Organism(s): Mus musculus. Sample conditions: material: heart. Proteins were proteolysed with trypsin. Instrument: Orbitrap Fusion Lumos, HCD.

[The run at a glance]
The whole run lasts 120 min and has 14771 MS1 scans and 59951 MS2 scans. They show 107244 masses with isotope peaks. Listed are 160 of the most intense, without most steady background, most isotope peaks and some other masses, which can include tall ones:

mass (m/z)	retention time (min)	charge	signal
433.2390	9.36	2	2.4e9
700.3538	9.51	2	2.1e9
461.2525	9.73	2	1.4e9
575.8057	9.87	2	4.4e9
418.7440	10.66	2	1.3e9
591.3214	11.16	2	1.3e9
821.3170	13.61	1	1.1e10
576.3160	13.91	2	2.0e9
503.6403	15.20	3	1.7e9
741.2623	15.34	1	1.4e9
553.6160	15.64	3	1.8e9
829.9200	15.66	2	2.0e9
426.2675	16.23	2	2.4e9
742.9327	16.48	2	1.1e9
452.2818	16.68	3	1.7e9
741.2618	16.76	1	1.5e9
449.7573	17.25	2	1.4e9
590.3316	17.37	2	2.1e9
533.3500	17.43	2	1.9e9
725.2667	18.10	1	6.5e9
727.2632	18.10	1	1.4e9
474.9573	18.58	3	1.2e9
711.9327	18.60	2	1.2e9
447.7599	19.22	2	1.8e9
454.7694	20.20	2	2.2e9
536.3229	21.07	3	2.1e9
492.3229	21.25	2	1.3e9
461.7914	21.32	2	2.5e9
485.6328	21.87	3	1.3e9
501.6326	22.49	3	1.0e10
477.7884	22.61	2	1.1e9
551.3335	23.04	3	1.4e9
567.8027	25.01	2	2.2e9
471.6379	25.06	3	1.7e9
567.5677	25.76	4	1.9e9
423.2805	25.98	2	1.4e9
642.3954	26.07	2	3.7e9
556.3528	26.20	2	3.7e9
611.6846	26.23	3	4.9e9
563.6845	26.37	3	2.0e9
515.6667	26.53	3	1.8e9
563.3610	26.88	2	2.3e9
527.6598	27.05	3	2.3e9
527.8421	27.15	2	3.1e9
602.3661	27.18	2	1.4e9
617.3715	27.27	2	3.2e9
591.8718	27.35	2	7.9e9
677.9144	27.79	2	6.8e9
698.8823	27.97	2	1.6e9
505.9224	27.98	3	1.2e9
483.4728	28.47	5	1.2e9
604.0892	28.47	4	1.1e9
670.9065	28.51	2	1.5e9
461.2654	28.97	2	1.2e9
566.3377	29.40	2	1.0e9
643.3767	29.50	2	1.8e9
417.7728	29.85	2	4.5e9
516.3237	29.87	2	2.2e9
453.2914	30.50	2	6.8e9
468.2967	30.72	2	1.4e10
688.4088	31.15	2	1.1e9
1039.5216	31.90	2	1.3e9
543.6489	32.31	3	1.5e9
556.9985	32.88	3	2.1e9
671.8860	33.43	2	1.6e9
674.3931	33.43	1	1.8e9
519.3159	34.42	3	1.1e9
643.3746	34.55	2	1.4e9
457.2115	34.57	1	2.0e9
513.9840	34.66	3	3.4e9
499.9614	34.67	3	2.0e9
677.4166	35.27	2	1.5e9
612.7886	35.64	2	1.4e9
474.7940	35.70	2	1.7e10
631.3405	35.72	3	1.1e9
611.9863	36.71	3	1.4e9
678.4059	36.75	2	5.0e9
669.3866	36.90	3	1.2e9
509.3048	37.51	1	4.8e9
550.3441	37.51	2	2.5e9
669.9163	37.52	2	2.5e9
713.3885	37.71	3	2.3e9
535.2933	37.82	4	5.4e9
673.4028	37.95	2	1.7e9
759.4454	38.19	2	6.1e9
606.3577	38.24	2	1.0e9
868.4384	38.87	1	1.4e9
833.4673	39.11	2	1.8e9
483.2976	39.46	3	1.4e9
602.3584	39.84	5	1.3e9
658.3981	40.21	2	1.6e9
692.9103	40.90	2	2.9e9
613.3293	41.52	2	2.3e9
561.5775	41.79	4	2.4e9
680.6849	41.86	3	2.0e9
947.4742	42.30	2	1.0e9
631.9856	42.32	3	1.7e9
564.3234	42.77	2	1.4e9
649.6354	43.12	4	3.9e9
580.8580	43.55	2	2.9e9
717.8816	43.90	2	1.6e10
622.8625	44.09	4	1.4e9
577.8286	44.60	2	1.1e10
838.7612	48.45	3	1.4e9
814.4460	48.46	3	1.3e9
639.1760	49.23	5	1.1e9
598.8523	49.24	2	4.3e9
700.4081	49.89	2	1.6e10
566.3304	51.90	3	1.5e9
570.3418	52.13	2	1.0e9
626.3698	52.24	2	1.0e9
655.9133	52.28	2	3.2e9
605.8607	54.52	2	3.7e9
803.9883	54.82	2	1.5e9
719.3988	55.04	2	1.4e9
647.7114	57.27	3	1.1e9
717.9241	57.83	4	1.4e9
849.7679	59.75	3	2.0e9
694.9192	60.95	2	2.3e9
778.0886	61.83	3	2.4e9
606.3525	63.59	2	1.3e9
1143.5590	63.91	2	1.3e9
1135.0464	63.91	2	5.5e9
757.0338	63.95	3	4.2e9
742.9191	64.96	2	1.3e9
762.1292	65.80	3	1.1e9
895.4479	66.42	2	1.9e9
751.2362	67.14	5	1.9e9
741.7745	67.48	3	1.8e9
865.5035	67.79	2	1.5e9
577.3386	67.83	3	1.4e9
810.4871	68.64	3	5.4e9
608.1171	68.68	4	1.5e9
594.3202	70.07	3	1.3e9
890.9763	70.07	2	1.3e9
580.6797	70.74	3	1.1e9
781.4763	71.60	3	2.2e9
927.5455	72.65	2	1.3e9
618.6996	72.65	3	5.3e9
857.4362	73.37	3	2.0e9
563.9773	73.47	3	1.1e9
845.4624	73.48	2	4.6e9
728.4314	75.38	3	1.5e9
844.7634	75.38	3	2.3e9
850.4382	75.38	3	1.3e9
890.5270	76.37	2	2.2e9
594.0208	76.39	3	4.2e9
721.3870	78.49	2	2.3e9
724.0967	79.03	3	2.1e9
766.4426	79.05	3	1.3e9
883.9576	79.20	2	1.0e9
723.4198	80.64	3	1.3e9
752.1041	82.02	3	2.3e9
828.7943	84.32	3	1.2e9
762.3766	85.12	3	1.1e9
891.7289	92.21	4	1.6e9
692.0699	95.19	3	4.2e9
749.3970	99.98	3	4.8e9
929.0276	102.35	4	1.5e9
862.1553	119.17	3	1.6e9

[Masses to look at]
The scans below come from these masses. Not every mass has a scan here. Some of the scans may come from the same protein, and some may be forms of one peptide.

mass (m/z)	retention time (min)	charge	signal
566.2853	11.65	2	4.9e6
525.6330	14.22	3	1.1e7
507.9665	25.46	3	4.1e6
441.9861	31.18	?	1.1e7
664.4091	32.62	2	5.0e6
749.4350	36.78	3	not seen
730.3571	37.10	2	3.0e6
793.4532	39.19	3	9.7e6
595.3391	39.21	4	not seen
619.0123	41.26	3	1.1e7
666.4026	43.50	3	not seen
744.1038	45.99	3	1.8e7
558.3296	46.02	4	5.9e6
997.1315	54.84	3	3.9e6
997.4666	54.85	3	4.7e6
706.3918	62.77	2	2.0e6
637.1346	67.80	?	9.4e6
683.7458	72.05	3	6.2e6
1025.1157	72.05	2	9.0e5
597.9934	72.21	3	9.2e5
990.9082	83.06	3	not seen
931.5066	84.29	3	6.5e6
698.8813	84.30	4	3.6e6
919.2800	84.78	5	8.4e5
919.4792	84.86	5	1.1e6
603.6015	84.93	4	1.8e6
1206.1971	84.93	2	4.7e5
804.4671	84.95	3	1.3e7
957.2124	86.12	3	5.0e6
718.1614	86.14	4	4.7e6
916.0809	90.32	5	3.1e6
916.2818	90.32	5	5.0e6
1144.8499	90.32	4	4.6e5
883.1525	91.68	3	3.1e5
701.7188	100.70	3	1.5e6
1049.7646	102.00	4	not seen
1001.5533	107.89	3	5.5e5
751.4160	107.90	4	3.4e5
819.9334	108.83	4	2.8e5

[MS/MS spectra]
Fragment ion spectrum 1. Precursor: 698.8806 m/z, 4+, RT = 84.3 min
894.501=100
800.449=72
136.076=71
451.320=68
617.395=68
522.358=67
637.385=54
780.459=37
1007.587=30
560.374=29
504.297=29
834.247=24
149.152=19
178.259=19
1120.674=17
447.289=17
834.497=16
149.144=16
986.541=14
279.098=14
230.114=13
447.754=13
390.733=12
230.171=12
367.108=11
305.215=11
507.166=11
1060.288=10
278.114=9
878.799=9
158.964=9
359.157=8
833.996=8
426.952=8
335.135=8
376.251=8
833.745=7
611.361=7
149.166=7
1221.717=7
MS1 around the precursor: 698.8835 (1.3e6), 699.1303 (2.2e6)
Putative peptide: [TMTpro]-AALGYNILTQEEAQSVYDAK[TMTpro]
Posterior probability: 0.99
From: Complement component C8 alpha chain (C8a, Q8K182)
Peak labels:
- imm Y, 136.076
- int. TQ, 230.114
- int. YN, 278.114
- int. YD, 279.098
- tag ion, 305.215
- int. GYN, 335.135
- int. TQE, 359.157
- b1, 376.251
- b2, 447.289
- y1, 451.320
- y2, 522.358
- b3, 560.374
- b4, 617.395
- y3, 637.385
- b5, 780.459
- y4, 800.449
- b6, 894.501
- y6, 986.541
- b7, 1007.587
- b8, 1120.674
- b9, 1221.717

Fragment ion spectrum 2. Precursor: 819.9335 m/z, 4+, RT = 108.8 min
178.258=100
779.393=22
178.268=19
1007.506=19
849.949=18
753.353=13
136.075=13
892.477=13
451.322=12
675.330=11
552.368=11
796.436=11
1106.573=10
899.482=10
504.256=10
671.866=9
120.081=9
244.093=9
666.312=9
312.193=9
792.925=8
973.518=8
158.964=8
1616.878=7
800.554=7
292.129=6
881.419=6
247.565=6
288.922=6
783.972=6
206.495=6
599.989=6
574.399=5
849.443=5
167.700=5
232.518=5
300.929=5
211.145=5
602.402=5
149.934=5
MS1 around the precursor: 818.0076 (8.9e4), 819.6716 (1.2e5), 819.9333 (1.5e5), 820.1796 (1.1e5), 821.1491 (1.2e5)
Putative peptide: [TMTpro]-VK[TMTpro]DM[Oxidation]EDLENVFYQMIDETK[TMTpro] at M+1
Posterior probability: 0.90
From: Complement factor B (Cfb, P04186)
Peak labels:
- imm F, 120.081
- imm Y, 136.075
- y1, 451.322
- y2, 552.368
- b6 2+, 671.866
- b8 2+, 792.925
- y4, 796.436
- b9 2+, 849.949
- b10 2+, 899.482

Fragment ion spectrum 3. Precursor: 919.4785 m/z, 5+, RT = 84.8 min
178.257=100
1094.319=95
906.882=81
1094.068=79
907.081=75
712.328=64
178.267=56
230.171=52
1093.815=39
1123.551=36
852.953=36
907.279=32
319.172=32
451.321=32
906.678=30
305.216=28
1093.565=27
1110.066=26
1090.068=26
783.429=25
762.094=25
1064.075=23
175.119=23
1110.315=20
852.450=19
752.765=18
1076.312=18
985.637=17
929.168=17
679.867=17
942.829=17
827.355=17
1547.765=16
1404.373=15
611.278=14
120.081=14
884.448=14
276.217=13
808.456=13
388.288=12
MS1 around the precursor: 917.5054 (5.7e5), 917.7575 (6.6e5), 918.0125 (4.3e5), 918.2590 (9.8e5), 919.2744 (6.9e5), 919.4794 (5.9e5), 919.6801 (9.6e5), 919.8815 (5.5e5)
Putative peptide: [TMTpro]-M[Oxidation]SVVAPVREEYADFK[TMTpro]PFEQAWEVK[TMTpro]DTYEGSR at M+1
Posterior probability: 0.90
From: Reticulon-4 (Rtn4, Q99P72)
Peak labels:
- imm F, 120.081
- y1, 175.119
- tag ion, 305.216
- y3, 319.172
- y5, 611.278
- y9 2+, 679.867
- y6, 712.328
- b5, 808.456
- y7, 827.355
- b13 2+, 884.448
- y16 2+, 1123.551

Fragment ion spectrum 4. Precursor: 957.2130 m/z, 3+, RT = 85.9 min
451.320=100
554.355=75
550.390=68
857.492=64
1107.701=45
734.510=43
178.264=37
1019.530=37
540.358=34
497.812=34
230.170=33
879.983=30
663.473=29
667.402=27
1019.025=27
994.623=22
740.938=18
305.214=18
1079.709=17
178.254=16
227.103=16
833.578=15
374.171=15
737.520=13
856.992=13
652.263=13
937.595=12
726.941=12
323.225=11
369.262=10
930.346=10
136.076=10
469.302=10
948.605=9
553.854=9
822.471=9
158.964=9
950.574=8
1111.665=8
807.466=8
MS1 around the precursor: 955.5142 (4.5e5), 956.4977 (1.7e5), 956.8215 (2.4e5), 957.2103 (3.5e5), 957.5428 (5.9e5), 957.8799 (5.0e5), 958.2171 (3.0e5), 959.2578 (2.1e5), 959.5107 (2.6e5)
Putative peptide: [TMTpro]-K[TMTpro]AEGIPEFYDYDVALVK[TMTpro]
Posterior probability: 0.99
From: Complement factor B (Cfb, P04186)
Peak labels:
- imm Y, 136.076
- int. PE, 227.103
- tag ion, 305.214
- b1 2+, 369.262
- int. PEF, 374.171
- y1, 451.320
- b3 2+, 469.302
- b4 2+, 497.812
- y2, 550.390
- b5 2+, 554.355
- int. PEFYD, 652.263
- y3, 663.473
- b7 2+, 667.402
- y4, 734.510
- b1, 737.520
- b8 2+, 740.938
- b9 2+, 822.471
- y5, 833.578
- b10 2+, 879.983
- b3, 937.595
- y6, 948.605
- b4, 994.623
- b12 2+, 1019.025
- b12 2+ iso1, 1019.530
- a5, 1079.709
- b5, 1107.701
- y7, 1111.665

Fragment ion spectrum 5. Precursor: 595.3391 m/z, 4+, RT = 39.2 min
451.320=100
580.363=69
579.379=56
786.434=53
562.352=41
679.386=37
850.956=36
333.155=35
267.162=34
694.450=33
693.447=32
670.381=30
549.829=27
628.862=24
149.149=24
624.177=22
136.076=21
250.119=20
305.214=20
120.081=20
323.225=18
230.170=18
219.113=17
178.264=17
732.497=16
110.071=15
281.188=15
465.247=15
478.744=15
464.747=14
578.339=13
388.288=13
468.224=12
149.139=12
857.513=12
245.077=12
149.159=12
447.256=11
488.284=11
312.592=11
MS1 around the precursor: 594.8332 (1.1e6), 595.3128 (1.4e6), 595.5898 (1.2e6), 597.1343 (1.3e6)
Putative peptide: [TMTpro]-MK[TMTpro]TEGTTVDEVQK[TMTpro]
Posterior probability: 0.99
From: Complement component C8 alpha chain (C8a, Q8K182)
Peak labels:
- int. DE, 245.077
- tag ion, 305.214
- y1, 451.320
- b4 2+, 549.829
- y2-NH3, 562.352
- b5 2+, 578.339
- y2, 579.379
- b6 2+, 628.862
- b7-H2O 2+, 670.381
- b7 2+, 679.386
- b9 2+, 786.434
- b10 2+, 850.956

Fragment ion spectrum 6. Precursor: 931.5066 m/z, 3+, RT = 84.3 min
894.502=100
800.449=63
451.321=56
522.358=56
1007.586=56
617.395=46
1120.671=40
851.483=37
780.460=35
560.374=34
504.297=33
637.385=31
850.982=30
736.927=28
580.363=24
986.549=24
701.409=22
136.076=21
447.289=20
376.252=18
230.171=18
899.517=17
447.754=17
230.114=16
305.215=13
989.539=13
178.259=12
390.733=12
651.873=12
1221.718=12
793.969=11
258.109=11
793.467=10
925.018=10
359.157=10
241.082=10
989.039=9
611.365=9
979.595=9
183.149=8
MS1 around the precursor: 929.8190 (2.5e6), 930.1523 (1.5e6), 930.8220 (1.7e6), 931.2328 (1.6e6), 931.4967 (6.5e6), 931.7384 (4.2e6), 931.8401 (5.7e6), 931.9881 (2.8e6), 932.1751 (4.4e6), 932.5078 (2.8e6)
Same neutral mass as scan 1, in a different charge state and at about the same time. The peaks in common include that scan's b7, b8, b9, y1, y2, y3, y4 and y6.
Putative peptide: [TMTpro]-AALGYNILTQEEAQSVYDAK[TMTpro]
Posterior probability: 0.99
From: Complement component C8 alpha chain (C8a, Q8K182)
Peak labels:
- imm Y, 136.076
- int. TQ, 230.114
- int. QE, 258.109
- tag ion, 305.215
- int. TQE, 359.157
- b1, 376.252
- b2, 447.289
- y1, 451.321
- y2, 522.358
- b3, 560.374
- b4, 617.395
- y3, 637.385
- b5, 780.460
- y4, 800.449
- b6, 894.502
- y5, 899.517
- a7, 979.595
- y6, 986.549
- b7, 1007.586
- b8, 1120.671
- b9, 1221.718

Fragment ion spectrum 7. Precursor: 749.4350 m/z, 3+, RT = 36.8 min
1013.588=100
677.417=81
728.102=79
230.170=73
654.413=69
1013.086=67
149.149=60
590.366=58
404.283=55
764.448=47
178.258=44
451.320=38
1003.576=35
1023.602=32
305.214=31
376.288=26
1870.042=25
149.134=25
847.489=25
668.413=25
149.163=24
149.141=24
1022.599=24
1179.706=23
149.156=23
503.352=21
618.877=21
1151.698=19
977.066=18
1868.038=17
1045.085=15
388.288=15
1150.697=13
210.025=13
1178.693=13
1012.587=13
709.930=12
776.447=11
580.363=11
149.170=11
Putative peptide: [TMTpro]-VVK[TMTpro]EDGVM[Oxidation]SPEK[TMTpro]
Posterior probability: 0.99
From: Reticulon-4 (Rtn4, Q99P72)
Peak labels:
- tag ion, 305.214
- a1, 376.288
- b1, 404.283
- y1, 451.320
- b2, 503.352
- y2, 580.363
- b5 2+, 590.366
- b6 2+, 618.877
- b7 2+, 668.413
- y3, 677.417
- precursor-CH4SO 3+, 728.102
- y4, 764.448
- int. VK[TMTpro]ED, 776.447
- y5-CH4SO, 847.489
- y7-CH4SO, 1003.576

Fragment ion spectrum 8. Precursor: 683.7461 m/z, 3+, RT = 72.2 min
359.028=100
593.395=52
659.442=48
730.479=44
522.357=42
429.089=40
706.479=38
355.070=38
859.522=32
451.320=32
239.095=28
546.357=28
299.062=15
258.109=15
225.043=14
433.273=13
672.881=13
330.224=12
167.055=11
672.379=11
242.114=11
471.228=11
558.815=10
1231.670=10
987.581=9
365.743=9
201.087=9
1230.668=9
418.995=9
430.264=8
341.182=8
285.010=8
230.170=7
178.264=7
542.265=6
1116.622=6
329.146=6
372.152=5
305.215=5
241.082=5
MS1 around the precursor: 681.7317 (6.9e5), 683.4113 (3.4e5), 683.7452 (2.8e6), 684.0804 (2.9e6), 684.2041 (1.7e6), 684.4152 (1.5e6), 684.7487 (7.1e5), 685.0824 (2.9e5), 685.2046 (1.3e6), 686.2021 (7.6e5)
Putative peptide: [TMTpro]-QLLAEQENIIAAK[TMTpro]
Posterior probability: 0.99
From: Guanylate-binding protein 2 (Gbp2, Q9Z0E6)
Peak labels:
- int. AE, 201.087
- int. EQ, 258.109
- tag ion, 305.215
- int. AEQ, 329.146
- int. QEN, 372.152
- b1, 433.273
- y1, 451.320
- y2, 522.357
- b2, 546.357
- y3, 593.395
- b3, 659.442
- y4, 706.479
- b4, 730.479
- b5, 859.522
- b6, 987.581
- b7, 1116.622
- b8, 1230.668
- b8 iso1, 1231.670

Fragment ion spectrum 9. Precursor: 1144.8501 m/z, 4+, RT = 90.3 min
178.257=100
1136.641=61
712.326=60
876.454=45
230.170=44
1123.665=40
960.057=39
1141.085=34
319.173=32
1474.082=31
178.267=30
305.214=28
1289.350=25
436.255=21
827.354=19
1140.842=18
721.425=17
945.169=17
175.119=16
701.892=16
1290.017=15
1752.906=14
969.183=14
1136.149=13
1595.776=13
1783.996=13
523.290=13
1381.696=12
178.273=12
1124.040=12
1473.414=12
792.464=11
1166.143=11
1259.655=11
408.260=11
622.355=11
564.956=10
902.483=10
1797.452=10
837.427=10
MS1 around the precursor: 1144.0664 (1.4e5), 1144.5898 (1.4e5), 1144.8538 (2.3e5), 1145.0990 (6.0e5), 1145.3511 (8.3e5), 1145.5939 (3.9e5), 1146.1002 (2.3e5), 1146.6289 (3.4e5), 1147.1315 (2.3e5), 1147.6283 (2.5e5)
Putative peptide: [TMTpro]-MSVVAPVREEYADFK[TMTpro]PFEQAWEVK[TMTpro]DTYEGSR
Posterior probability: 0.90
From: Reticulon-4 (Rtn4, Q99P72)
Peak labels:
- y1, 175.119
- tag ion, 305.214
- y3, 319.173
- a1, 408.260
- b1, 436.255
- b2, 523.290
- b3, 622.355
- b10 2+, 701.892
- y6, 712.326
- b4, 721.425
- b5, 792.464
- y7, 827.354
- y11 2+, 837.427
- b13 2+, 876.454
- b15 2+, 1166.143
- y8, 1259.655

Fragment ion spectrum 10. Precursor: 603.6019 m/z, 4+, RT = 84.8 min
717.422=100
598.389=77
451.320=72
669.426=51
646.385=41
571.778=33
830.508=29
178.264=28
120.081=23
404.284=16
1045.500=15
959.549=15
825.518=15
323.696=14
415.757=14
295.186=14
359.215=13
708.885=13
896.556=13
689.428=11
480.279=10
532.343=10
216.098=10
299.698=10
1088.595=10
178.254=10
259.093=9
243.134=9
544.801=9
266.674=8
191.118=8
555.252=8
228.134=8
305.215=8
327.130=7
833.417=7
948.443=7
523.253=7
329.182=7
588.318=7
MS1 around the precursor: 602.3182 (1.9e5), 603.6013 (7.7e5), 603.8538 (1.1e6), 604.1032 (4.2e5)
Putative peptide: [TMTpro]-VQGGALEESQLVAGVAFK[TMTpro]
Posterior probability: 0.99
From: T-complex protein 1 subunit eta (Cct7, P80313)
Peak labels:
- imm F, 120.081
- int. SQ, 216.098
- int. VAG, 228.134
- int. LE, 243.134
- int. EE, 259.093
- y2 2+, 299.698
- tag ion, 305.215
- int. SQL, 329.182
- b1, 404.284
- y1, 451.320
- b2, 532.343
- y2, 598.389
- b4, 646.385
- y3, 669.426
- a5, 689.428
- b5, 717.422
- y5, 825.518
- b6, 830.508
- y6, 896.556
- b7, 959.549
- b8, 1088.595

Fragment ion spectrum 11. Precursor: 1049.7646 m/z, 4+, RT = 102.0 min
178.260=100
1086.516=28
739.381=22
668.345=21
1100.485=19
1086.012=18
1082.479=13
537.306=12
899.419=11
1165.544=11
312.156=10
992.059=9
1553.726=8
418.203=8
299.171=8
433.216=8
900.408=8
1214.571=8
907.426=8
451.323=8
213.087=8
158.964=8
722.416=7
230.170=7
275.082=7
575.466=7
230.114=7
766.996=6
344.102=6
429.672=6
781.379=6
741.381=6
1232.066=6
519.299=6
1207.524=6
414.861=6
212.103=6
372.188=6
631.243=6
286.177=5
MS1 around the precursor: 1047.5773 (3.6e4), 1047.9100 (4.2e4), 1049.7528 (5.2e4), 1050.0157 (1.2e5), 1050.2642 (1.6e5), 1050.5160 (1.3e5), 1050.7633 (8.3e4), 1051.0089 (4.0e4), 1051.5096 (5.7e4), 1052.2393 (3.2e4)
Putative peptide: [TMTpro]-TMMAC[Carbamidomethyl]GGSIQTSVNALVPDVLGHC[Carbamidomethyl]QVFEETQIGGER
Posterior probability: 0.60
From: T-complex protein 1 subunit eta (Cct7, P80313), if the peptide is right
Peak labels:
- int. C[Carbamidomethyl]GG, 275.082
- int. NAL, 299.171
- int. VPD, 312.156
- y7-NH3 2+, 372.188
- y4, 418.203
- b2-H2O, 519.299
- b2, 537.306
- b3, 668.345
- b4, 739.381
- b5, 899.419
- b8-H2O, 1082.479
- y19 2+, 1086.012
- y19 2+ iso1, 1086.516
- b8, 1100.485
- y10, 1165.544

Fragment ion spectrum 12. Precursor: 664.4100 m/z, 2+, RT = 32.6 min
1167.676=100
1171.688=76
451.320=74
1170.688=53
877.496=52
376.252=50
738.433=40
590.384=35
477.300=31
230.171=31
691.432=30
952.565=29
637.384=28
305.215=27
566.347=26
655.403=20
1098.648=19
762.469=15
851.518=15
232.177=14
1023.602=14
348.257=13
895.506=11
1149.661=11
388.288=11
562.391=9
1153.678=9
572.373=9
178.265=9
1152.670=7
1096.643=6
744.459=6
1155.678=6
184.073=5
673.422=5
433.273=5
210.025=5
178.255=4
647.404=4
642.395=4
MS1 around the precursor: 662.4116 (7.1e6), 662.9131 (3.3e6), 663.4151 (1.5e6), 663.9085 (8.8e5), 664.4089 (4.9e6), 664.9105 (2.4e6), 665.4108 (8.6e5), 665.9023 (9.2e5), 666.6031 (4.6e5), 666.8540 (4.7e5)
Putative peptide: [TMTpro]-ATLTADK[TMTpro]
Posterior probability: 0.95
Competing matches: [TMTpro]-ATITADK[TMTpro], probability 0.05
I/L variants: identical fragment masses.
From: Monoclonal 11D8 anti-human butyrylcholinesterase (BChE) heavy chain (A0A0M4KM70)
Peak labels under the best match:
- tag ion, 305.215
- a1, 348.257
- b1, 376.252
- y1, 451.320
- b2, 477.300
- a3, 562.391
- y2, 566.347
- b3-H2O, 572.373
- b3, 590.384
- y3, 637.384
- precursor-H2O 2+, 655.403
- b4-H2O, 673.422
- b4, 691.432
- y4, 738.433
- b5-H2O, 744.459
- b5, 762.469
- y5, 851.518
- b6, 877.496
- y6, 952.565

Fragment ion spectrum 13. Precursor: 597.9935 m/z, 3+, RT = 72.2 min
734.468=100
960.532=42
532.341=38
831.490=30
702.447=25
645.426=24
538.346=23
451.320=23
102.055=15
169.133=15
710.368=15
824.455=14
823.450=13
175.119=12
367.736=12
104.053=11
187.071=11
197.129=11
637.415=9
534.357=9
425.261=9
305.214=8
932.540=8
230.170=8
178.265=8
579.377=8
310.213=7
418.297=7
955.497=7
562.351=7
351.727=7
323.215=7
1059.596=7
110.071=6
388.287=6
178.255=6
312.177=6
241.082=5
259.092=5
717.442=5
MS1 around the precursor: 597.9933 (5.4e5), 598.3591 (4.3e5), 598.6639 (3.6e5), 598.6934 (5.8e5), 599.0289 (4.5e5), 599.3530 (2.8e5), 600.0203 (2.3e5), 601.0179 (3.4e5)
Putative peptide: [TMTpro]-EFELMMQQK[TMTpro]
Posterior probability: 0.90
From: Guanylate-binding protein 2 (Gbp2, Q9Z0E6)
Peak labels:
- imm E, 102.055
- imm M, 104.053
- tag ion, 305.214
- y1, 451.320
- y2-NH3, 562.351
- y2, 579.377
- b3, 710.368
- b4, 823.450
Probably mixed in: [TMTpro]-LNLGEEVPVIIHR (3+, m/z 598.36): y1 175.119, y2 312.177, y3 425.261, b2 532.341, y4 538.346, y5 637.415, b3 645.426, b4 702.447, y6 734.468, b5 831.490, b6 960.532, b7 1059.596

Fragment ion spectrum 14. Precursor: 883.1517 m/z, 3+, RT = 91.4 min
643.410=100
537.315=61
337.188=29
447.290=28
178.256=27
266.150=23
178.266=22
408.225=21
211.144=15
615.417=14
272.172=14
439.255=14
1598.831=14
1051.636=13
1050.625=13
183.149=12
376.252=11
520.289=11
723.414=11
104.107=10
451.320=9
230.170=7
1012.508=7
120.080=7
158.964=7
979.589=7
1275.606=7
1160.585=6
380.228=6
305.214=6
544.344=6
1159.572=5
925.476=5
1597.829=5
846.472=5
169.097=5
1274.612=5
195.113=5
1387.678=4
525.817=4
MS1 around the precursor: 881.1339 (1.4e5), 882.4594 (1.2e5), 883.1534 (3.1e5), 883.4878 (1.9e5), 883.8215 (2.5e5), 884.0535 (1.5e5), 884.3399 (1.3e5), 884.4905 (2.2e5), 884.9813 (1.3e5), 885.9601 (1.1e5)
Putative peptide: [TMTpro]-AAPVPPAAAPLLDFSSDSVPPAPR
Posterior probability: 0.99
From: Reticulon-4 (Rtn4, Q99P72)
Peak labels:
- imm F, 120.080
- int. AP, 169.097
- int. PL-CO, 183.149
- int. PP, 195.113
- int. PL, 211.144
- int. PPA, 266.150
- y2, 272.172
- tag ion, 305.214
- int. PPAA, 337.188
- b1, 376.252
- int. PPAAA, 408.225
- int. PLLD, 439.255
- b2, 447.290
- y5-NH3, 520.289
- y5, 537.315
- b3, 544.344
- a4, 615.417
- b4, 643.410
- y7, 723.414
- y9, 925.476
- b8, 979.589
- y10, 1012.508
- b9, 1050.625
- b9 iso1, 1051.636
- y11, 1159.572
- y11 iso1, 1160.585
- y12, 1274.612
- y12 iso1, 1275.606
- y13, 1387.678
- y15, 1597.829

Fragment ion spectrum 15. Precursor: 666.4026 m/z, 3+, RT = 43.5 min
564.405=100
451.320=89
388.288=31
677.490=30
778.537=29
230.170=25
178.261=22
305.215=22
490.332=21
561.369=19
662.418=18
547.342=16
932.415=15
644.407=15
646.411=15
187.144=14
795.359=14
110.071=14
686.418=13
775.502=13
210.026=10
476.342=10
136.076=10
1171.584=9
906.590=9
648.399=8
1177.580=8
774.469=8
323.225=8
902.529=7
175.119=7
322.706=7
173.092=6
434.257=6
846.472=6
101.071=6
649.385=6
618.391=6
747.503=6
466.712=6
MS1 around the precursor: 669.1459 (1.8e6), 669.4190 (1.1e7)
Putative peptide: GK[TMTpro]ATISNDGATILK[TMTpro]
Posterior probability: 0.99
From: T-complex protein 1 subunit eta (Cct7, P80313)
Peak labels:
- int. AT, 173.092
- tag ion, 305.215
- b4-H2O 2+, 322.706
- y1, 451.320
- b2, 490.332
- b3, 561.369
- y2, 564.405
- b4-H2O, 644.407
- b4, 662.418
- y3, 677.490
- a5, 747.503
- b5, 775.502
- y4, 778.537
- y6, 906.590

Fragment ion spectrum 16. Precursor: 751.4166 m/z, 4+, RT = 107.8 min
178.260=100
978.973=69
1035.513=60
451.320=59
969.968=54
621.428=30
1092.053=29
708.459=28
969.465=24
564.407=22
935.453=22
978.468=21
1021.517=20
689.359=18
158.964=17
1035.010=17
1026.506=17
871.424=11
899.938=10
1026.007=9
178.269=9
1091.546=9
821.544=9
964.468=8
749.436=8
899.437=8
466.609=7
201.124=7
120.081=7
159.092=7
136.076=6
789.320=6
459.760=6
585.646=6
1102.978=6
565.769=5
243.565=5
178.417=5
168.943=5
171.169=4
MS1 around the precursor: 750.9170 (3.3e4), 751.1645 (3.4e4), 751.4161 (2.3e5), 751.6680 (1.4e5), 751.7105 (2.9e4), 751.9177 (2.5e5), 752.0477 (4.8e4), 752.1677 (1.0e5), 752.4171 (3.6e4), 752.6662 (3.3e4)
Putative peptide: [TMTpro]-TELTWEEERDFGASLLLSGLK[TMTpro]
Posterior probability: 0.90
From: Small ribosomal subunit protein mS27 (Mrps27, Q8BK72)
Peak labels:
- imm F, 120.081
- imm W, 159.092
- int. SL, 201.124
- y1, 451.320
- y2, 564.407
- y3, 621.428
- y4, 708.459
- b4, 749.436
- y5, 821.544
- b12 2+, 899.437
- b12 2+ iso1, 899.938
- b14-H2O 2+, 969.465
- b14-NH3 2+, 969.968
- b14 2+, 978.468
- b15-H2O 2+, 1026.007
- b15-NH3 2+, 1026.506
- b15 2+, 1035.010
- b16 2+, 1091.546

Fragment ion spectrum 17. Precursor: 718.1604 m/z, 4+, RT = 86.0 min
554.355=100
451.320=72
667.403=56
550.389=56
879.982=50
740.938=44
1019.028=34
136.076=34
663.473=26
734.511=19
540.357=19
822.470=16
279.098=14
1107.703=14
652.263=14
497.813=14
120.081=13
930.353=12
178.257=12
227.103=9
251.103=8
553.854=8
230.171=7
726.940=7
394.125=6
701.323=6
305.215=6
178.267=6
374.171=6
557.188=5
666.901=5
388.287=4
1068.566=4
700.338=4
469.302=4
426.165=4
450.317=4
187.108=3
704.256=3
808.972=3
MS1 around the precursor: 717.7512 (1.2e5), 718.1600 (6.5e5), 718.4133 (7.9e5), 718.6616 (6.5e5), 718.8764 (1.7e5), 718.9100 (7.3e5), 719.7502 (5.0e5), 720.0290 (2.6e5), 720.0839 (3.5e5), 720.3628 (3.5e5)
The same neutral mass as scan 4, at another charge and at about the same time. Shared peaks include scan 4's b8 2+, b9 2+, b10 2+, b12 2+, y1, y2, y3 and y4.
Putative peptide: [TMTpro]-K[TMTpro]AEGIPEFYDYDVALVK[TMTpro]
Posterior probability: 0.99
From: Complement factor B (Cfb, P04186)
Peak labels:
- imm F, 120.081
- imm Y, 136.076
- int. PE, 227.103
- int. YD-CO, 251.103
- int. YD, 279.098
- tag ion, 305.215
- int. PEF, 374.171
- int. DYD, 394.125
- int. FYD, 426.165
- y1, 451.320
- b3 2+, 469.302
- b4 2+, 497.813
- y2, 550.389
- b5 2+, 554.355
- int. YDYD, 557.188
- int. PEFYD, 652.263
- y3, 663.473
- b7 2+, 667.403
- y4, 734.511
- b8 2+, 740.938
- b9 2+, 822.470
- b10 2+, 879.982
- b12 2+, 1019.028
- b13 2+, 1068.566
- b5, 1107.703

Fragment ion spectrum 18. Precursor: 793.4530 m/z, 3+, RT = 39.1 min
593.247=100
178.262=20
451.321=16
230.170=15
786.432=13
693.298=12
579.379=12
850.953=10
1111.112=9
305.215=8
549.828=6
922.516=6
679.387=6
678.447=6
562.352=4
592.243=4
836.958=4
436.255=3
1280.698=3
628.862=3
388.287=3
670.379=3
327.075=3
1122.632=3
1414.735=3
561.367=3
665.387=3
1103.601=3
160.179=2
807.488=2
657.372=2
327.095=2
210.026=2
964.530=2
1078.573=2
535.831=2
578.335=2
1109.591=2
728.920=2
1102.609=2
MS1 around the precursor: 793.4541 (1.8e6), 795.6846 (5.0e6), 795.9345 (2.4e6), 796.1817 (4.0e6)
The same neutral mass as scan 5, at another charge and at about the same time. The peaks in common include that scan's b4 2+, b5 2+, b6 2+, b7 2+, b9 2+, b10 2+, y1 and y2.
Putative peptide: [TMTpro]-MK[TMTpro]TEGTTVDEVQK[TMTpro]
Posterior probability: 0.99
From: Complement component C8 alpha chain (C8a, Q8K182)
Peak labels:
- tag ion, 305.215
- b1, 436.255
- y1, 451.321
- b4 2+, 549.828
- y2-H2O, 561.367
- y2-NH3, 562.352
- b5 2+, 578.335
- y2, 579.379
- b6 2+, 628.862
- b7-H2O 2+, 670.379
- y3, 678.447
- b7 2+, 679.387
- b8 2+, 728.920
- b9 2+, 786.432
- y4, 807.488
- b10 2+, 850.953
- y5, 922.516
- y7, 1122.632
- y9, 1280.698

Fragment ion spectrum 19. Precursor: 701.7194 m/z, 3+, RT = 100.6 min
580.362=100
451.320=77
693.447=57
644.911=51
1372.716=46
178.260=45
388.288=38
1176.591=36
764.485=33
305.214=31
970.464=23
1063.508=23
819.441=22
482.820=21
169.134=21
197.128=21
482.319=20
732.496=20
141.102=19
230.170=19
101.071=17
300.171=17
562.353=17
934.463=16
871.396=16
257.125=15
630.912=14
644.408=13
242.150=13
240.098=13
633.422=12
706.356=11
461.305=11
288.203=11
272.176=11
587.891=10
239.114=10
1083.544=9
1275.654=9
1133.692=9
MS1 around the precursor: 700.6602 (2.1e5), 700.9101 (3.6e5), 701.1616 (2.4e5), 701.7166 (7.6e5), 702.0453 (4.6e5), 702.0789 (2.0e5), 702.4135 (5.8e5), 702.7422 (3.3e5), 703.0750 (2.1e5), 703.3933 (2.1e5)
Putative peptide: LWDQAEQVLQQALEK[TMTpro]
Posterior probability: 0.99
From: Threonine--tRNA ligase, mitochondrial (Tars2, Q3UQ84)
Peak labels:
- imm Q, 101.071
- a2, 272.176
- b2, 300.171
- tag ion, 305.214
- y1, 451.320
- y2-H2O, 562.353
- y2, 580.362
- y3, 693.447
- y4, 764.485
- b7, 871.396
- b8, 970.464
- b9, 1083.544
- y7, 1133.692

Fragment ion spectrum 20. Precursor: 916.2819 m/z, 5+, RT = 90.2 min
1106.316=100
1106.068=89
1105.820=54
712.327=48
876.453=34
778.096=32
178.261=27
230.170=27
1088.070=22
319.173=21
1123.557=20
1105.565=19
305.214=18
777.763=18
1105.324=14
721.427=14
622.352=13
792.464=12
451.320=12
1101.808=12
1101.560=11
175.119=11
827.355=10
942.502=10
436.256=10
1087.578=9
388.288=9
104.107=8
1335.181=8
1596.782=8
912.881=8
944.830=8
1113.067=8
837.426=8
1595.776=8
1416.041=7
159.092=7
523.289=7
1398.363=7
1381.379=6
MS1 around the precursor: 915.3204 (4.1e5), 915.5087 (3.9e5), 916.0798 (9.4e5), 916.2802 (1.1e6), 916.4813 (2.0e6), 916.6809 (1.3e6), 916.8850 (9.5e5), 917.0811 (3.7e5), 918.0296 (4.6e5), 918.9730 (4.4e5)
Putative peptide: [TMTpro]-MSVVAPVREEYADFK[TMTpro]PFEQAWEVK[TMTpro]DTYEGSR at M+1
Posterior probability: 0.90
From: Reticulon-4 (Rtn4, Q99P72)
Peak labels:
- imm W, 159.092
- y1, 175.119
- tag ion, 305.214
- y3, 319.173
- b1, 436.256
- b2, 523.289
- b3, 622.352
- y6, 712.327
- b4, 721.427
- b15 3+, 777.763
- b15 3+ iso1, 778.096
- b5, 792.464
- y7, 827.355
- y11 2+, 837.426
- b13 2+, 876.453
- y18 3+, 942.502
- b19 3+, 944.830
- y16 2+, 1123.557

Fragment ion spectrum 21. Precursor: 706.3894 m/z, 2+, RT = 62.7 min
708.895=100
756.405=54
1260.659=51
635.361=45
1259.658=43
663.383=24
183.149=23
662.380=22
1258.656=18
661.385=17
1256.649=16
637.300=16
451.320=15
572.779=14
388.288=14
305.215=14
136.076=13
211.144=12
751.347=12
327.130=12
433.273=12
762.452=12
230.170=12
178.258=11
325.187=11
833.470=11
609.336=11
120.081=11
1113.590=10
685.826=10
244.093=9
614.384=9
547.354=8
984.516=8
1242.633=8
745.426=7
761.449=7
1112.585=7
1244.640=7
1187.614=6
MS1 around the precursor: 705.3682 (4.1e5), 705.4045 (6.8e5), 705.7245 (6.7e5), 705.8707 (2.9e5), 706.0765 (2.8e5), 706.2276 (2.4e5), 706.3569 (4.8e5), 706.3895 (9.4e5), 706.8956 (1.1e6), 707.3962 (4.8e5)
Putative peptide: none found

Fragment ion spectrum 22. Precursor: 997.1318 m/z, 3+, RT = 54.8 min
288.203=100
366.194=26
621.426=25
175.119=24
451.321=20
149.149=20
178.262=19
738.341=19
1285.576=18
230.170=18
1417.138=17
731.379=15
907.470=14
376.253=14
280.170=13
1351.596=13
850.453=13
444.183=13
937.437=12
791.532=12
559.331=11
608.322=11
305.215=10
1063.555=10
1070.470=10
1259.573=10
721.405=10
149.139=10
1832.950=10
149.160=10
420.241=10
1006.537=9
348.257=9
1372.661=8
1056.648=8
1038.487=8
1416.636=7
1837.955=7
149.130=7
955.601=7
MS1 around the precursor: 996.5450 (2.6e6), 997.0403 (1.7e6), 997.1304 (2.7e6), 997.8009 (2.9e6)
Putative peptide: [TMTpro]-DSTIEGVGISGEFC[Carbamidomethyl]ENSGDGDRDIR
Posterior probability: 0.90
From: Complement component C8 alpha chain (C8a, Q8K182)
Peak labels:
- y1, 175.119
- y4 2+, 280.170
- y2, 288.203
- tag ion, 305.215
- y6 2+, 366.194
- b1, 420.241
- int. DGDR, 444.183
- y4, 559.331
- b3, 608.322
- b4, 721.405
- y6, 731.379
- b5, 850.453
- b6, 907.470
- b7, 1006.537
- b8, 1063.555
- y20 2+, 1070.470
- y24 2+, 1285.576
- b23 2+, 1351.596
Probably mixed in: [TMTpro]-ASC[Carbamidomethyl]DAQTYGIGLK[TMTpro] (2+, m/z 996.54): y1 451.321, y3 621.426, b4 738.341, y5 791.532, b6 937.437, b7 1038.487

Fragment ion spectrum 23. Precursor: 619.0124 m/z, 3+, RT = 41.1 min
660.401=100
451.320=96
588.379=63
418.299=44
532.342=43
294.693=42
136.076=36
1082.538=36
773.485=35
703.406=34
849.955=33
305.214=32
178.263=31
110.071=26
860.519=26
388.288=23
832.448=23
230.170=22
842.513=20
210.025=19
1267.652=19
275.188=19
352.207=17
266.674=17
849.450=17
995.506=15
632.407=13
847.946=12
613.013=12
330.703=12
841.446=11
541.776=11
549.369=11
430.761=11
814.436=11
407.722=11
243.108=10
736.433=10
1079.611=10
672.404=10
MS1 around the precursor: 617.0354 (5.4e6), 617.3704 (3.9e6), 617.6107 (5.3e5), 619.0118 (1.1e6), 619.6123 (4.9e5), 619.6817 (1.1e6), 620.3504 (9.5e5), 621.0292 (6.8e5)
Putative peptide: [TMTpro]-LNQISYEDHK[TMTpro]
Posterior probability: 0.99
From: Complement factor B (Cfb, P04186)
Peak labels:
- imm H, 110.071
- imm Y, 136.076
- int. NQ, 243.108
- y2 2+, 294.693
- tag ion, 305.214
- y3 2+, 352.207
- y4-H2O 2+, 407.722
- b1, 418.299
- y1, 451.320
- b2, 532.342
- y6 2+, 541.776
- y2, 588.379
- precursor-H2O 3+, 613.013
- a3, 632.407
- b3, 660.401
- y3, 703.406
- b4, 773.485
- y4-H2O, 814.436
- y4, 832.448
- b5-H2O, 842.513
- b5, 860.519
- y5, 995.506
- y6, 1082.538
- b8, 1267.652

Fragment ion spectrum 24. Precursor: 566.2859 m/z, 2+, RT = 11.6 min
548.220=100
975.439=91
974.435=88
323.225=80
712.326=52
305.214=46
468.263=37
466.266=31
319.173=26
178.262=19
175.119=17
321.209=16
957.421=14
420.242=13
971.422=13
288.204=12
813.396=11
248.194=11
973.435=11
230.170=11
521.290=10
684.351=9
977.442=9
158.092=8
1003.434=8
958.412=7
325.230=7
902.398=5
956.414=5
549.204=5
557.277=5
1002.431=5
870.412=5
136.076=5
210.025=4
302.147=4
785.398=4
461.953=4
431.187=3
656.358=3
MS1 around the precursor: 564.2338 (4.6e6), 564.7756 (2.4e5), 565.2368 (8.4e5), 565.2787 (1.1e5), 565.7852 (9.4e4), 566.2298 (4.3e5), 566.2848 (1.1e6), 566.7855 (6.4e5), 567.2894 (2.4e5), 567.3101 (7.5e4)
Compared with scan 9, the neutral mass is about 3444.81 Da lighter. Shared peaks include scan 9's y1, y3 and y6.
Putative peptide: [TMTpro]-DTYEGSR
Posterior probability: 0.98
From: Reticulon-4 (Rtn4, Q99P72)
Peak labels:
- imm Y, 136.076
- y1-NH3, 158.092
- y1, 175.119
- y3-NH3, 302.147
- tag ion, 305.214
- y3, 319.173
- b1, 420.242
- y4-NH3, 431.187
- b2, 521.290
- precursor-H2O 2+, 557.277
- a3, 656.358
- b3, 684.351
- y6, 712.326
- a4, 785.398
- b4, 813.396
- b5, 870.412

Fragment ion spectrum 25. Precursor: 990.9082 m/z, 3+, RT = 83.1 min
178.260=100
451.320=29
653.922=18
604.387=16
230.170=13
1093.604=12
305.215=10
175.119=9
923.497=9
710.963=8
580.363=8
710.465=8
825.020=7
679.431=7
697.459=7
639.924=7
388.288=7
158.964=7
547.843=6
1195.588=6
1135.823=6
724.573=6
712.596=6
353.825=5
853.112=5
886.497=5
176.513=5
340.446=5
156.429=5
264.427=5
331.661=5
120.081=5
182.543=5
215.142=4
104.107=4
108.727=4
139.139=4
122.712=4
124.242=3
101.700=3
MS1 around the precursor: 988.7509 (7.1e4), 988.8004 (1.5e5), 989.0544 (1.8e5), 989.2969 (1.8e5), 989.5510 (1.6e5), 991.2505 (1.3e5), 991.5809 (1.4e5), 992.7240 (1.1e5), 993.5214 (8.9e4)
Putative peptide: [TMTpro]-K[TMTpro]AGQTLVLLDTEGLEDVEK[TMTpro]
Posterior probability: 0.99
From: Guanylate-binding protein 2 (Gbp2, Q9Z0E6) (or a close relative)
Peak labels:
- tag ion, 305.215
- y1, 451.320
- b5 2+, 547.843
- y2, 580.363
- b6 2+, 604.387
- b7 2+, 653.922
- y3, 679.431
- b8 2+, 710.465
- b8 2+ iso1, 710.963
- y5, 923.497
- y7, 1093.604

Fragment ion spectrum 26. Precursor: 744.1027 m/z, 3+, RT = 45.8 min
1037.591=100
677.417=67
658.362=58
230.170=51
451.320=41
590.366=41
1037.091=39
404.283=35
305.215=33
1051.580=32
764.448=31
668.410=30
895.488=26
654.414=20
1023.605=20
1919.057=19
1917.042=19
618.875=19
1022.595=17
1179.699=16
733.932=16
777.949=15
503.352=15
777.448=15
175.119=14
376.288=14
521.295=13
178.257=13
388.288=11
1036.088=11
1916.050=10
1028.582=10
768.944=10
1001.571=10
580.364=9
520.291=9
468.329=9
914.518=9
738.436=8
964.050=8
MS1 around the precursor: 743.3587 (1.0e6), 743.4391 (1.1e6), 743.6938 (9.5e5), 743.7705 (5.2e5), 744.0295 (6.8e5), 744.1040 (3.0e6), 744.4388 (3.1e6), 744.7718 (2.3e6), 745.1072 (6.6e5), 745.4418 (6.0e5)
Relative to scan 7, this peptide measures about 16.00 Da lighter. Recurring here: that scan's b2, b5 2+, b6 2+, b7 2+, y1, y2, y3 and y4.
Putative peptide: [TMTpro]-VVK[TMTpro]EDGVMSPEK[TMTpro]
Posterior probability: 0.99
From: Reticulon-4 (Rtn4, Q99P72)
Peak labels:
- tag ion, 305.215
- a1, 376.288
- b1, 404.283
- y1, 451.320
- b3 2+, 468.329
- b2, 503.352
- y2, 580.364
- b5 2+, 590.366
- b6 2+, 618.875
- b7 2+, 668.410
- y3, 677.417
- b8 2+, 733.932
- y4, 764.448
- b9 2+, 777.448
- b9 2+ iso1, 777.949
- y5, 895.488
- y7, 1051.580

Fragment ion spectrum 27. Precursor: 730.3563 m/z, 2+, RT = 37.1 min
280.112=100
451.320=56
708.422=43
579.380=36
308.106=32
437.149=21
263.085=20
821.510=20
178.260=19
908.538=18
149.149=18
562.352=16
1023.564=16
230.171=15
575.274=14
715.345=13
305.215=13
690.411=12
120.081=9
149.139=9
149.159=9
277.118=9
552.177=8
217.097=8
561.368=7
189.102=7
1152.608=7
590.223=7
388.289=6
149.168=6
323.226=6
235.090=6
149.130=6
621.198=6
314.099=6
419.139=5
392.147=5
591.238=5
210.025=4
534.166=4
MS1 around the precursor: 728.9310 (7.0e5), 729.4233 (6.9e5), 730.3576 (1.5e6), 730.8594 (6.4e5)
Putative peptide: C[Carbamidomethyl]FEDSLEQK[TMTpro]
Posterior probability: 0.99
From: Reticulon-4 (Rtn4, Q99P72)
Peak labels:
- imm F, 120.081
- int. FE, 277.118
- a2, 280.112
- tag ion, 305.215
- b2, 308.106
- int. FED, 392.147
- b3-H2O, 419.139
- b3, 437.149
- y1, 451.320
- b4-H2O, 534.166
- b4, 552.177
- y2-H2O, 561.368
- y2-NH3, 562.352
- y2, 579.380
- b5-H2O, 621.198
- y3-H2O, 690.411
- y3, 708.422
- y4, 821.510
- y5, 908.538
- y6, 1023.564
- y7, 1152.608

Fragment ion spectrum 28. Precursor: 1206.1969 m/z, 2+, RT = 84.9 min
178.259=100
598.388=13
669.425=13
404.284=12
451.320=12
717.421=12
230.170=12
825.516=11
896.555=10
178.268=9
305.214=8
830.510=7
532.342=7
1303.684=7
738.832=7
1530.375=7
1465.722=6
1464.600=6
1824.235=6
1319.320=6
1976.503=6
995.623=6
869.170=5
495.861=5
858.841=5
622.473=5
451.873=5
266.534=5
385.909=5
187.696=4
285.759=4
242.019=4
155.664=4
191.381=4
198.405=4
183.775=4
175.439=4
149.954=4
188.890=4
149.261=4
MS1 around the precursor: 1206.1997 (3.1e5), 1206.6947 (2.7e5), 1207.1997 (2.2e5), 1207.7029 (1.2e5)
Same neutral mass as scan 10, at another charge and at about the same time. The peaks in common include scan 10's b2, b5, b6, y1, y2, y3, y5 and y6.
Putative peptide: [TMTpro]-VQGGALEESQLVAGVAFK[TMTpro]
Posterior probability: 0.99
From: T-complex protein 1 subunit eta (Cct7, P80313)
Peak labels:
- tag ion, 305.214
- b1, 404.284
- y1, 451.320
- b2, 532.342
- y2, 598.388
- y3, 669.425
- b5, 717.421
- y5, 825.516
- b6, 830.510
- y6, 896.555
- y7, 995.623
- b10, 1303.684

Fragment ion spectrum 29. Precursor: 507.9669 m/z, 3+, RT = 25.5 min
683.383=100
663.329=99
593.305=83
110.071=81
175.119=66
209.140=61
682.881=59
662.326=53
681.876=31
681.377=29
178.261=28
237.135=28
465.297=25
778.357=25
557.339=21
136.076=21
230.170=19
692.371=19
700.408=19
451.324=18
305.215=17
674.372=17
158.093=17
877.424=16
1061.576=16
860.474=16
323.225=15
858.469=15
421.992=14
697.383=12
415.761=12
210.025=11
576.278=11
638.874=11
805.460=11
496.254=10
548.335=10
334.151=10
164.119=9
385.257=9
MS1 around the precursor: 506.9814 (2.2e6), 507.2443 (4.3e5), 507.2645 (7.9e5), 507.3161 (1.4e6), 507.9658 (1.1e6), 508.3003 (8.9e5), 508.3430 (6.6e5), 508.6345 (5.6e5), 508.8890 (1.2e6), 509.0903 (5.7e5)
Putative peptide: [TMTpro]-RQQLVPSYAR
Posterior probability: 0.99
From: Complement factor B (Cfb, P04186)
Peak labels:
- imm Y, 136.076
- y1-NH3, 158.093
- y1, 175.119
- tag ion, 305.215
- b4 2+, 415.761
- b5 2+, 465.297
- y4, 496.254
- b7-H2O 2+, 548.335
- b7 2+, 557.339
- y5-NH3, 576.278
- y5, 593.305
- b8 2+, 638.874
- y6-H2O, 674.372
- y6, 692.371
- b3-NH3, 700.408
- y7, 805.460
- y9, 1061.576

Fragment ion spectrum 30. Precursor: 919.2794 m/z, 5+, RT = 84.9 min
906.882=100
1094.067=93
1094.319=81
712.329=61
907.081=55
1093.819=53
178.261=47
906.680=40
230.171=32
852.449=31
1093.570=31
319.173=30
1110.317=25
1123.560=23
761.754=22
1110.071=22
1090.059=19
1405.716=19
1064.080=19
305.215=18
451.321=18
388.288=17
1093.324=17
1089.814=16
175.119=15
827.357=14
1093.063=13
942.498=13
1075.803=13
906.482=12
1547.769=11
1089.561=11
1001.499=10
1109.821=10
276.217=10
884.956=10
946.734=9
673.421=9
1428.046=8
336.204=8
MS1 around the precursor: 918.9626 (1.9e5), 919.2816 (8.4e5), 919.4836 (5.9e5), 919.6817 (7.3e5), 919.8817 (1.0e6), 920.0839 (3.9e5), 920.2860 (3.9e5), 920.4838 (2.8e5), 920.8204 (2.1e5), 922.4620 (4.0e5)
Relative to scan 9, the neutral mass is about 15.99 Da heavier. The peaks in common include scan 9's y1, y3, y6 and y7.
Putative peptide: [TMTpro]-M[Oxidation]SVVAPVREEYADFK[TMTpro]PFEQAWEVK[TMTpro]DTYEGSR
Posterior probability: 0.60
From: Reticulon-4 (Rtn4, Q99P72), if the peptide is right
Peak labels:
- y1, 175.119
- tag ion, 305.215
- y3, 319.173
- b4-CH4SO, 673.421
- y6, 712.329
- y7, 827.357
- precursor-CH4SO 5+, 906.482
- precursor-CH4SO 5+ iso1, 906.680
- precursor-CH4SO 5+ iso2, 906.882
- precursor-CH4SO 5+ iso3, 907.081
- y18 3+, 942.498
- y14 2+, 1001.499
- y16 2+, 1123.560

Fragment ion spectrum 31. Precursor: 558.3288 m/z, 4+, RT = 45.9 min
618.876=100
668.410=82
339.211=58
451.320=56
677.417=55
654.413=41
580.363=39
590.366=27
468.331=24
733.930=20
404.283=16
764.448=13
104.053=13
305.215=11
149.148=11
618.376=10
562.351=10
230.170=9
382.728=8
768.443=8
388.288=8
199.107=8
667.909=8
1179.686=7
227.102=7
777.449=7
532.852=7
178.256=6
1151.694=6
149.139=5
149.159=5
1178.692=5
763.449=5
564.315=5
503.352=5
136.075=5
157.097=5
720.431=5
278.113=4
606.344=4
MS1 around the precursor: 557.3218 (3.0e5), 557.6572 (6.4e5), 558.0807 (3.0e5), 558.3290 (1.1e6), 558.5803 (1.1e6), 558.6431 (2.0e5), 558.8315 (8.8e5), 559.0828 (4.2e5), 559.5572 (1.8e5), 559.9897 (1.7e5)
The same neutral mass as scan 26, at another charge and at about the same time. Recurring here: that scan's b6 2+, b7 2+, b8 2+, b9 2+, y1, y2, y3 and y4.
Putative peptide: [TMTpro]-VVK[TMTpro]EDGVMSPEK[TMTpro]
Posterior probability: 0.99
From: Reticulon-4 (Rtn4, Q99P72)
Peak labels:
- imm M, 104.053
- int. GV, 157.097
- int. PE-CO, 199.107
- int. PE, 227.102
- tag ion, 305.215
- y3 2+, 339.211
- y4 2+, 382.728
- b1, 404.283
- y1, 451.320
- b3 2+, 468.331
- b2, 503.352
- b4 2+, 532.852
- y2-H2O, 562.351
- y2, 580.363
- b5 2+, 590.366
- b6 2+, 618.876
- b7 2+, 668.410
- y3, 677.417
- b8 2+, 733.930
- y4, 764.448
- b9-H2O 2+, 768.443
- b9 2+, 777.449

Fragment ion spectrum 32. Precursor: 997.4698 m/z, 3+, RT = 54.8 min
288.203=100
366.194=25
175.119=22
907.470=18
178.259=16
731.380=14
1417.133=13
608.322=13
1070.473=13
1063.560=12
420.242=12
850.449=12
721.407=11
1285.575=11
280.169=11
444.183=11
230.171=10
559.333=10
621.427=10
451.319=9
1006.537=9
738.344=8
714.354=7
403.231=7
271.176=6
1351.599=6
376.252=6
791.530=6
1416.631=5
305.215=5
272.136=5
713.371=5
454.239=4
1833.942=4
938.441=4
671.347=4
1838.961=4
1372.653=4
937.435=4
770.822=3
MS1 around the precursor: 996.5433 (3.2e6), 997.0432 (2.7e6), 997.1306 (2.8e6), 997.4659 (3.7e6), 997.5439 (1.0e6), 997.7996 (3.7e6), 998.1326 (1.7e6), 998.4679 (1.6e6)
Putative peptide: [TMTpro]-DSTIEGVGISGEFC[Carbamidomethyl]ENSGDGDRDIR at M+1
Posterior probability: 0.99
From: Complement component C8 alpha chain (C8a, Q8K182)
Peak labels:
- y1, 175.119
- y2-NH3, 271.176
- int. DR, 272.136
- y4 2+, 280.169
- y2, 288.203
- tag ion, 305.215
- y6 2+, 366.194
- y3, 403.231
- b1, 420.242
- int. DGDR, 444.183
- y4, 559.333
- b3, 608.322
- y6-H2O, 713.371
- y6-NH3, 714.354
- b4, 721.407
- y6, 731.380
- y13 2+, 770.822
- b5, 850.449
- b6, 907.470
- b7, 1006.537
- b8, 1063.560
- y20 2+, 1070.473
- y24 2+, 1285.575
- b23 2+, 1351.599

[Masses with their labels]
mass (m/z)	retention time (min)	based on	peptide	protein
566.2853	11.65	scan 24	[TMTpro]-DTYEGSR	Rtn4
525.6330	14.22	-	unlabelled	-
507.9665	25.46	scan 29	[TMTpro]-RQQLVPSYAR	Cfb
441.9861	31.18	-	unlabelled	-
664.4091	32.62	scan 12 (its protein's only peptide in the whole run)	[TMTpro]-ATLTADK[TMTpro]	Monoclonal 11D8 anti-human butyrylcholinesterase (BChE) heavy chain (A0A0M4KM70) (rests on one peptide)
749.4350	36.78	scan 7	[TMTpro]-VVK[TMTpro]EDGVM[Oxidation]SPEK[TMTpro]	Rtn4
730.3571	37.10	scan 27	C[Carbamidomethyl]FEDSLEQK[TMTpro]	Rtn4
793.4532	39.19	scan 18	[TMTpro]-MK[TMTpro]TEGTTVDEVQK[TMTpro]	C8a
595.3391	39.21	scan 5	[TMTpro]-MK[TMTpro]TEGTTVDEVQK[TMTpro]	C8a
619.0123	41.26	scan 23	[TMTpro]-LNQISYEDHK[TMTpro]	Cfb
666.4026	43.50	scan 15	GK[TMTpro]ATISNDGATILK[TMTpro]	Cct7
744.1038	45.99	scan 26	[TMTpro]-VVK[TMTpro]EDGVMSPEK[TMTpro]	Rtn4
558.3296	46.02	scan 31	[TMTpro]-VVK[TMTpro]EDGVMSPEK[TMTpro]	Rtn4
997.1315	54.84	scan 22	[TMTpro]-DSTIEGVGISGEFC[Carbamidomethyl]ENSGDGDRDIR	C8a
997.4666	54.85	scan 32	[TMTpro]-DSTIEGVGISGEFC[Carbamidomethyl]ENSGDGDRDIR at M+1	C8a
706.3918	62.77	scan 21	unlabelled	-
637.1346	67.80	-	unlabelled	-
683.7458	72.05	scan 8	[TMTpro]-QLLAEQENIIAAK[TMTpro]	Gbp2
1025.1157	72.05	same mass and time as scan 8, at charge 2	[TMTpro]-QLLAEQENIIAAK[TMTpro]	Gbp2
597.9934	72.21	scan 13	[TMTpro]-EFELMMQQK[TMTpro]	Gbp2
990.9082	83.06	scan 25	[TMTpro]-K[TMTpro]AGQTLVLLDTEGLEDVEK[TMTpro]	Gbp2 (or a close relative)
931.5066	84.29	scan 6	[TMTpro]-AALGYNILTQEEAQSVYDAK[TMTpro]	C8a
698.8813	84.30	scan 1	[TMTpro]-AALGYNILTQEEAQSVYDAK[TMTpro]	C8a
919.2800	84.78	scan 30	[TMTpro]-M[Oxidation]SVVAPVREEYADFK[TMTpro]PFEQAWEVK[TMTpro]DTYEGSR (uncertain)	Rtn4, if the peptide is right
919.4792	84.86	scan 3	[TMTpro]-M[Oxidation]SVVAPVREEYADFK[TMTpro]PFEQAWEVK[TMTpro]DTYEGSR at M+1	Rtn4
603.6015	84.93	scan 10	[TMTpro]-VQGGALEESQLVAGVAFK[TMTpro]	Cct7
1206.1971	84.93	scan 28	[TMTpro]-VQGGALEESQLVAGVAFK[TMTpro]	Cct7
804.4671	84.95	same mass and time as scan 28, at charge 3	[TMTpro]-VQGGALEESQLVAGVAFK[TMTpro]	Cct7
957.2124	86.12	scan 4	[TMTpro]-K[TMTpro]AEGIPEFYDYDVALVK[TMTpro]	Cfb
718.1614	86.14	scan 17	[TMTpro]-K[TMTpro]AEGIPEFYDYDVALVK[TMTpro]	Cfb
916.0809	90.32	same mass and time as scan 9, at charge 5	[TMTpro]-MSVVAPVREEYADFK[TMTpro]PFEQAWEVK[TMTpro]DTYEGSR	Rtn4
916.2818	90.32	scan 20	[TMTpro]-MSVVAPVREEYADFK[TMTpro]PFEQAWEVK[TMTpro]DTYEGSR at M+1	Rtn4
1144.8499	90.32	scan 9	[TMTpro]-MSVVAPVREEYADFK[TMTpro]PFEQAWEVK[TMTpro]DTYEGSR	Rtn4
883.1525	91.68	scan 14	[TMTpro]-AAPVPPAAAPLLDFSSDSVPPAPR	Rtn4
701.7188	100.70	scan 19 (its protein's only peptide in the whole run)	LWDQAEQVLQQALEK[TMTpro]	Tars2 (rests on one peptide)
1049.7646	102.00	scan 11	[TMTpro]-TMMAC[Carbamidomethyl]GGSIQTSVNALVPDVLGHC[Carbamidomethyl]QVFEETQIGGER (uncertain)	Cct7, if the peptide is right
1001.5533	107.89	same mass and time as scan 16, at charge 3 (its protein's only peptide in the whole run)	[TMTpro]-TELTWEEERDFGASLLLSGLK[TMTpro]	Mrps27 (rests on one peptide)
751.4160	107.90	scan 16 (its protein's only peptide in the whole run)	[TMTpro]-TELTWEEERDFGASLLLSGLK[TMTpro]	Mrps27 (rests on one peptide)
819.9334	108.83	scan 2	[TMTpro]-VK[TMTpro]DM[Oxidation]EDLENVFYQMIDETK[TMTpro] at M+1	Cfb

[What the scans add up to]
- Scans 1, 5, 6, 18, 22 and 32: 3 peptides of Complement component C8 alpha chain (C8a, Q8K182). These scans cover residues 152-171, 362-374 and 386-410 of its 587 residues.
- Scans 2, 4, 17, 23 and 29: 4 peptides of Complement factor B (Cfb, P04186). These scans cover residues 336-345, 452-470, 562-578 and 727-736 of its 761 residues.
- Scans 3, 7, 9, 14, 20, 24, 26, 27 and 31: 5 peptides of Reticulon-4 (Rtn4, Q99P72). These scans cover residues 66-89, 336-347, 357-387 and 404-412 of its 1162 residues. Scan 30 may belong here too.
- Scans 8, 13 and 25: 3 peptides of Guanylate-binding protein 2 (Gbp2, Q9Z0E6). These scans cover residues 88-106, 510-518 and 539-551 of its 589 residues. 1 of the peptides could also come from a close relative.
- Scans 10, 15 and 28: 2 peptides of T-complex protein 1 subunit eta (Cct7, P80313). These scans cover residues 54-67 and 200-217 of its 544 residues. Scan 11 may belong here too.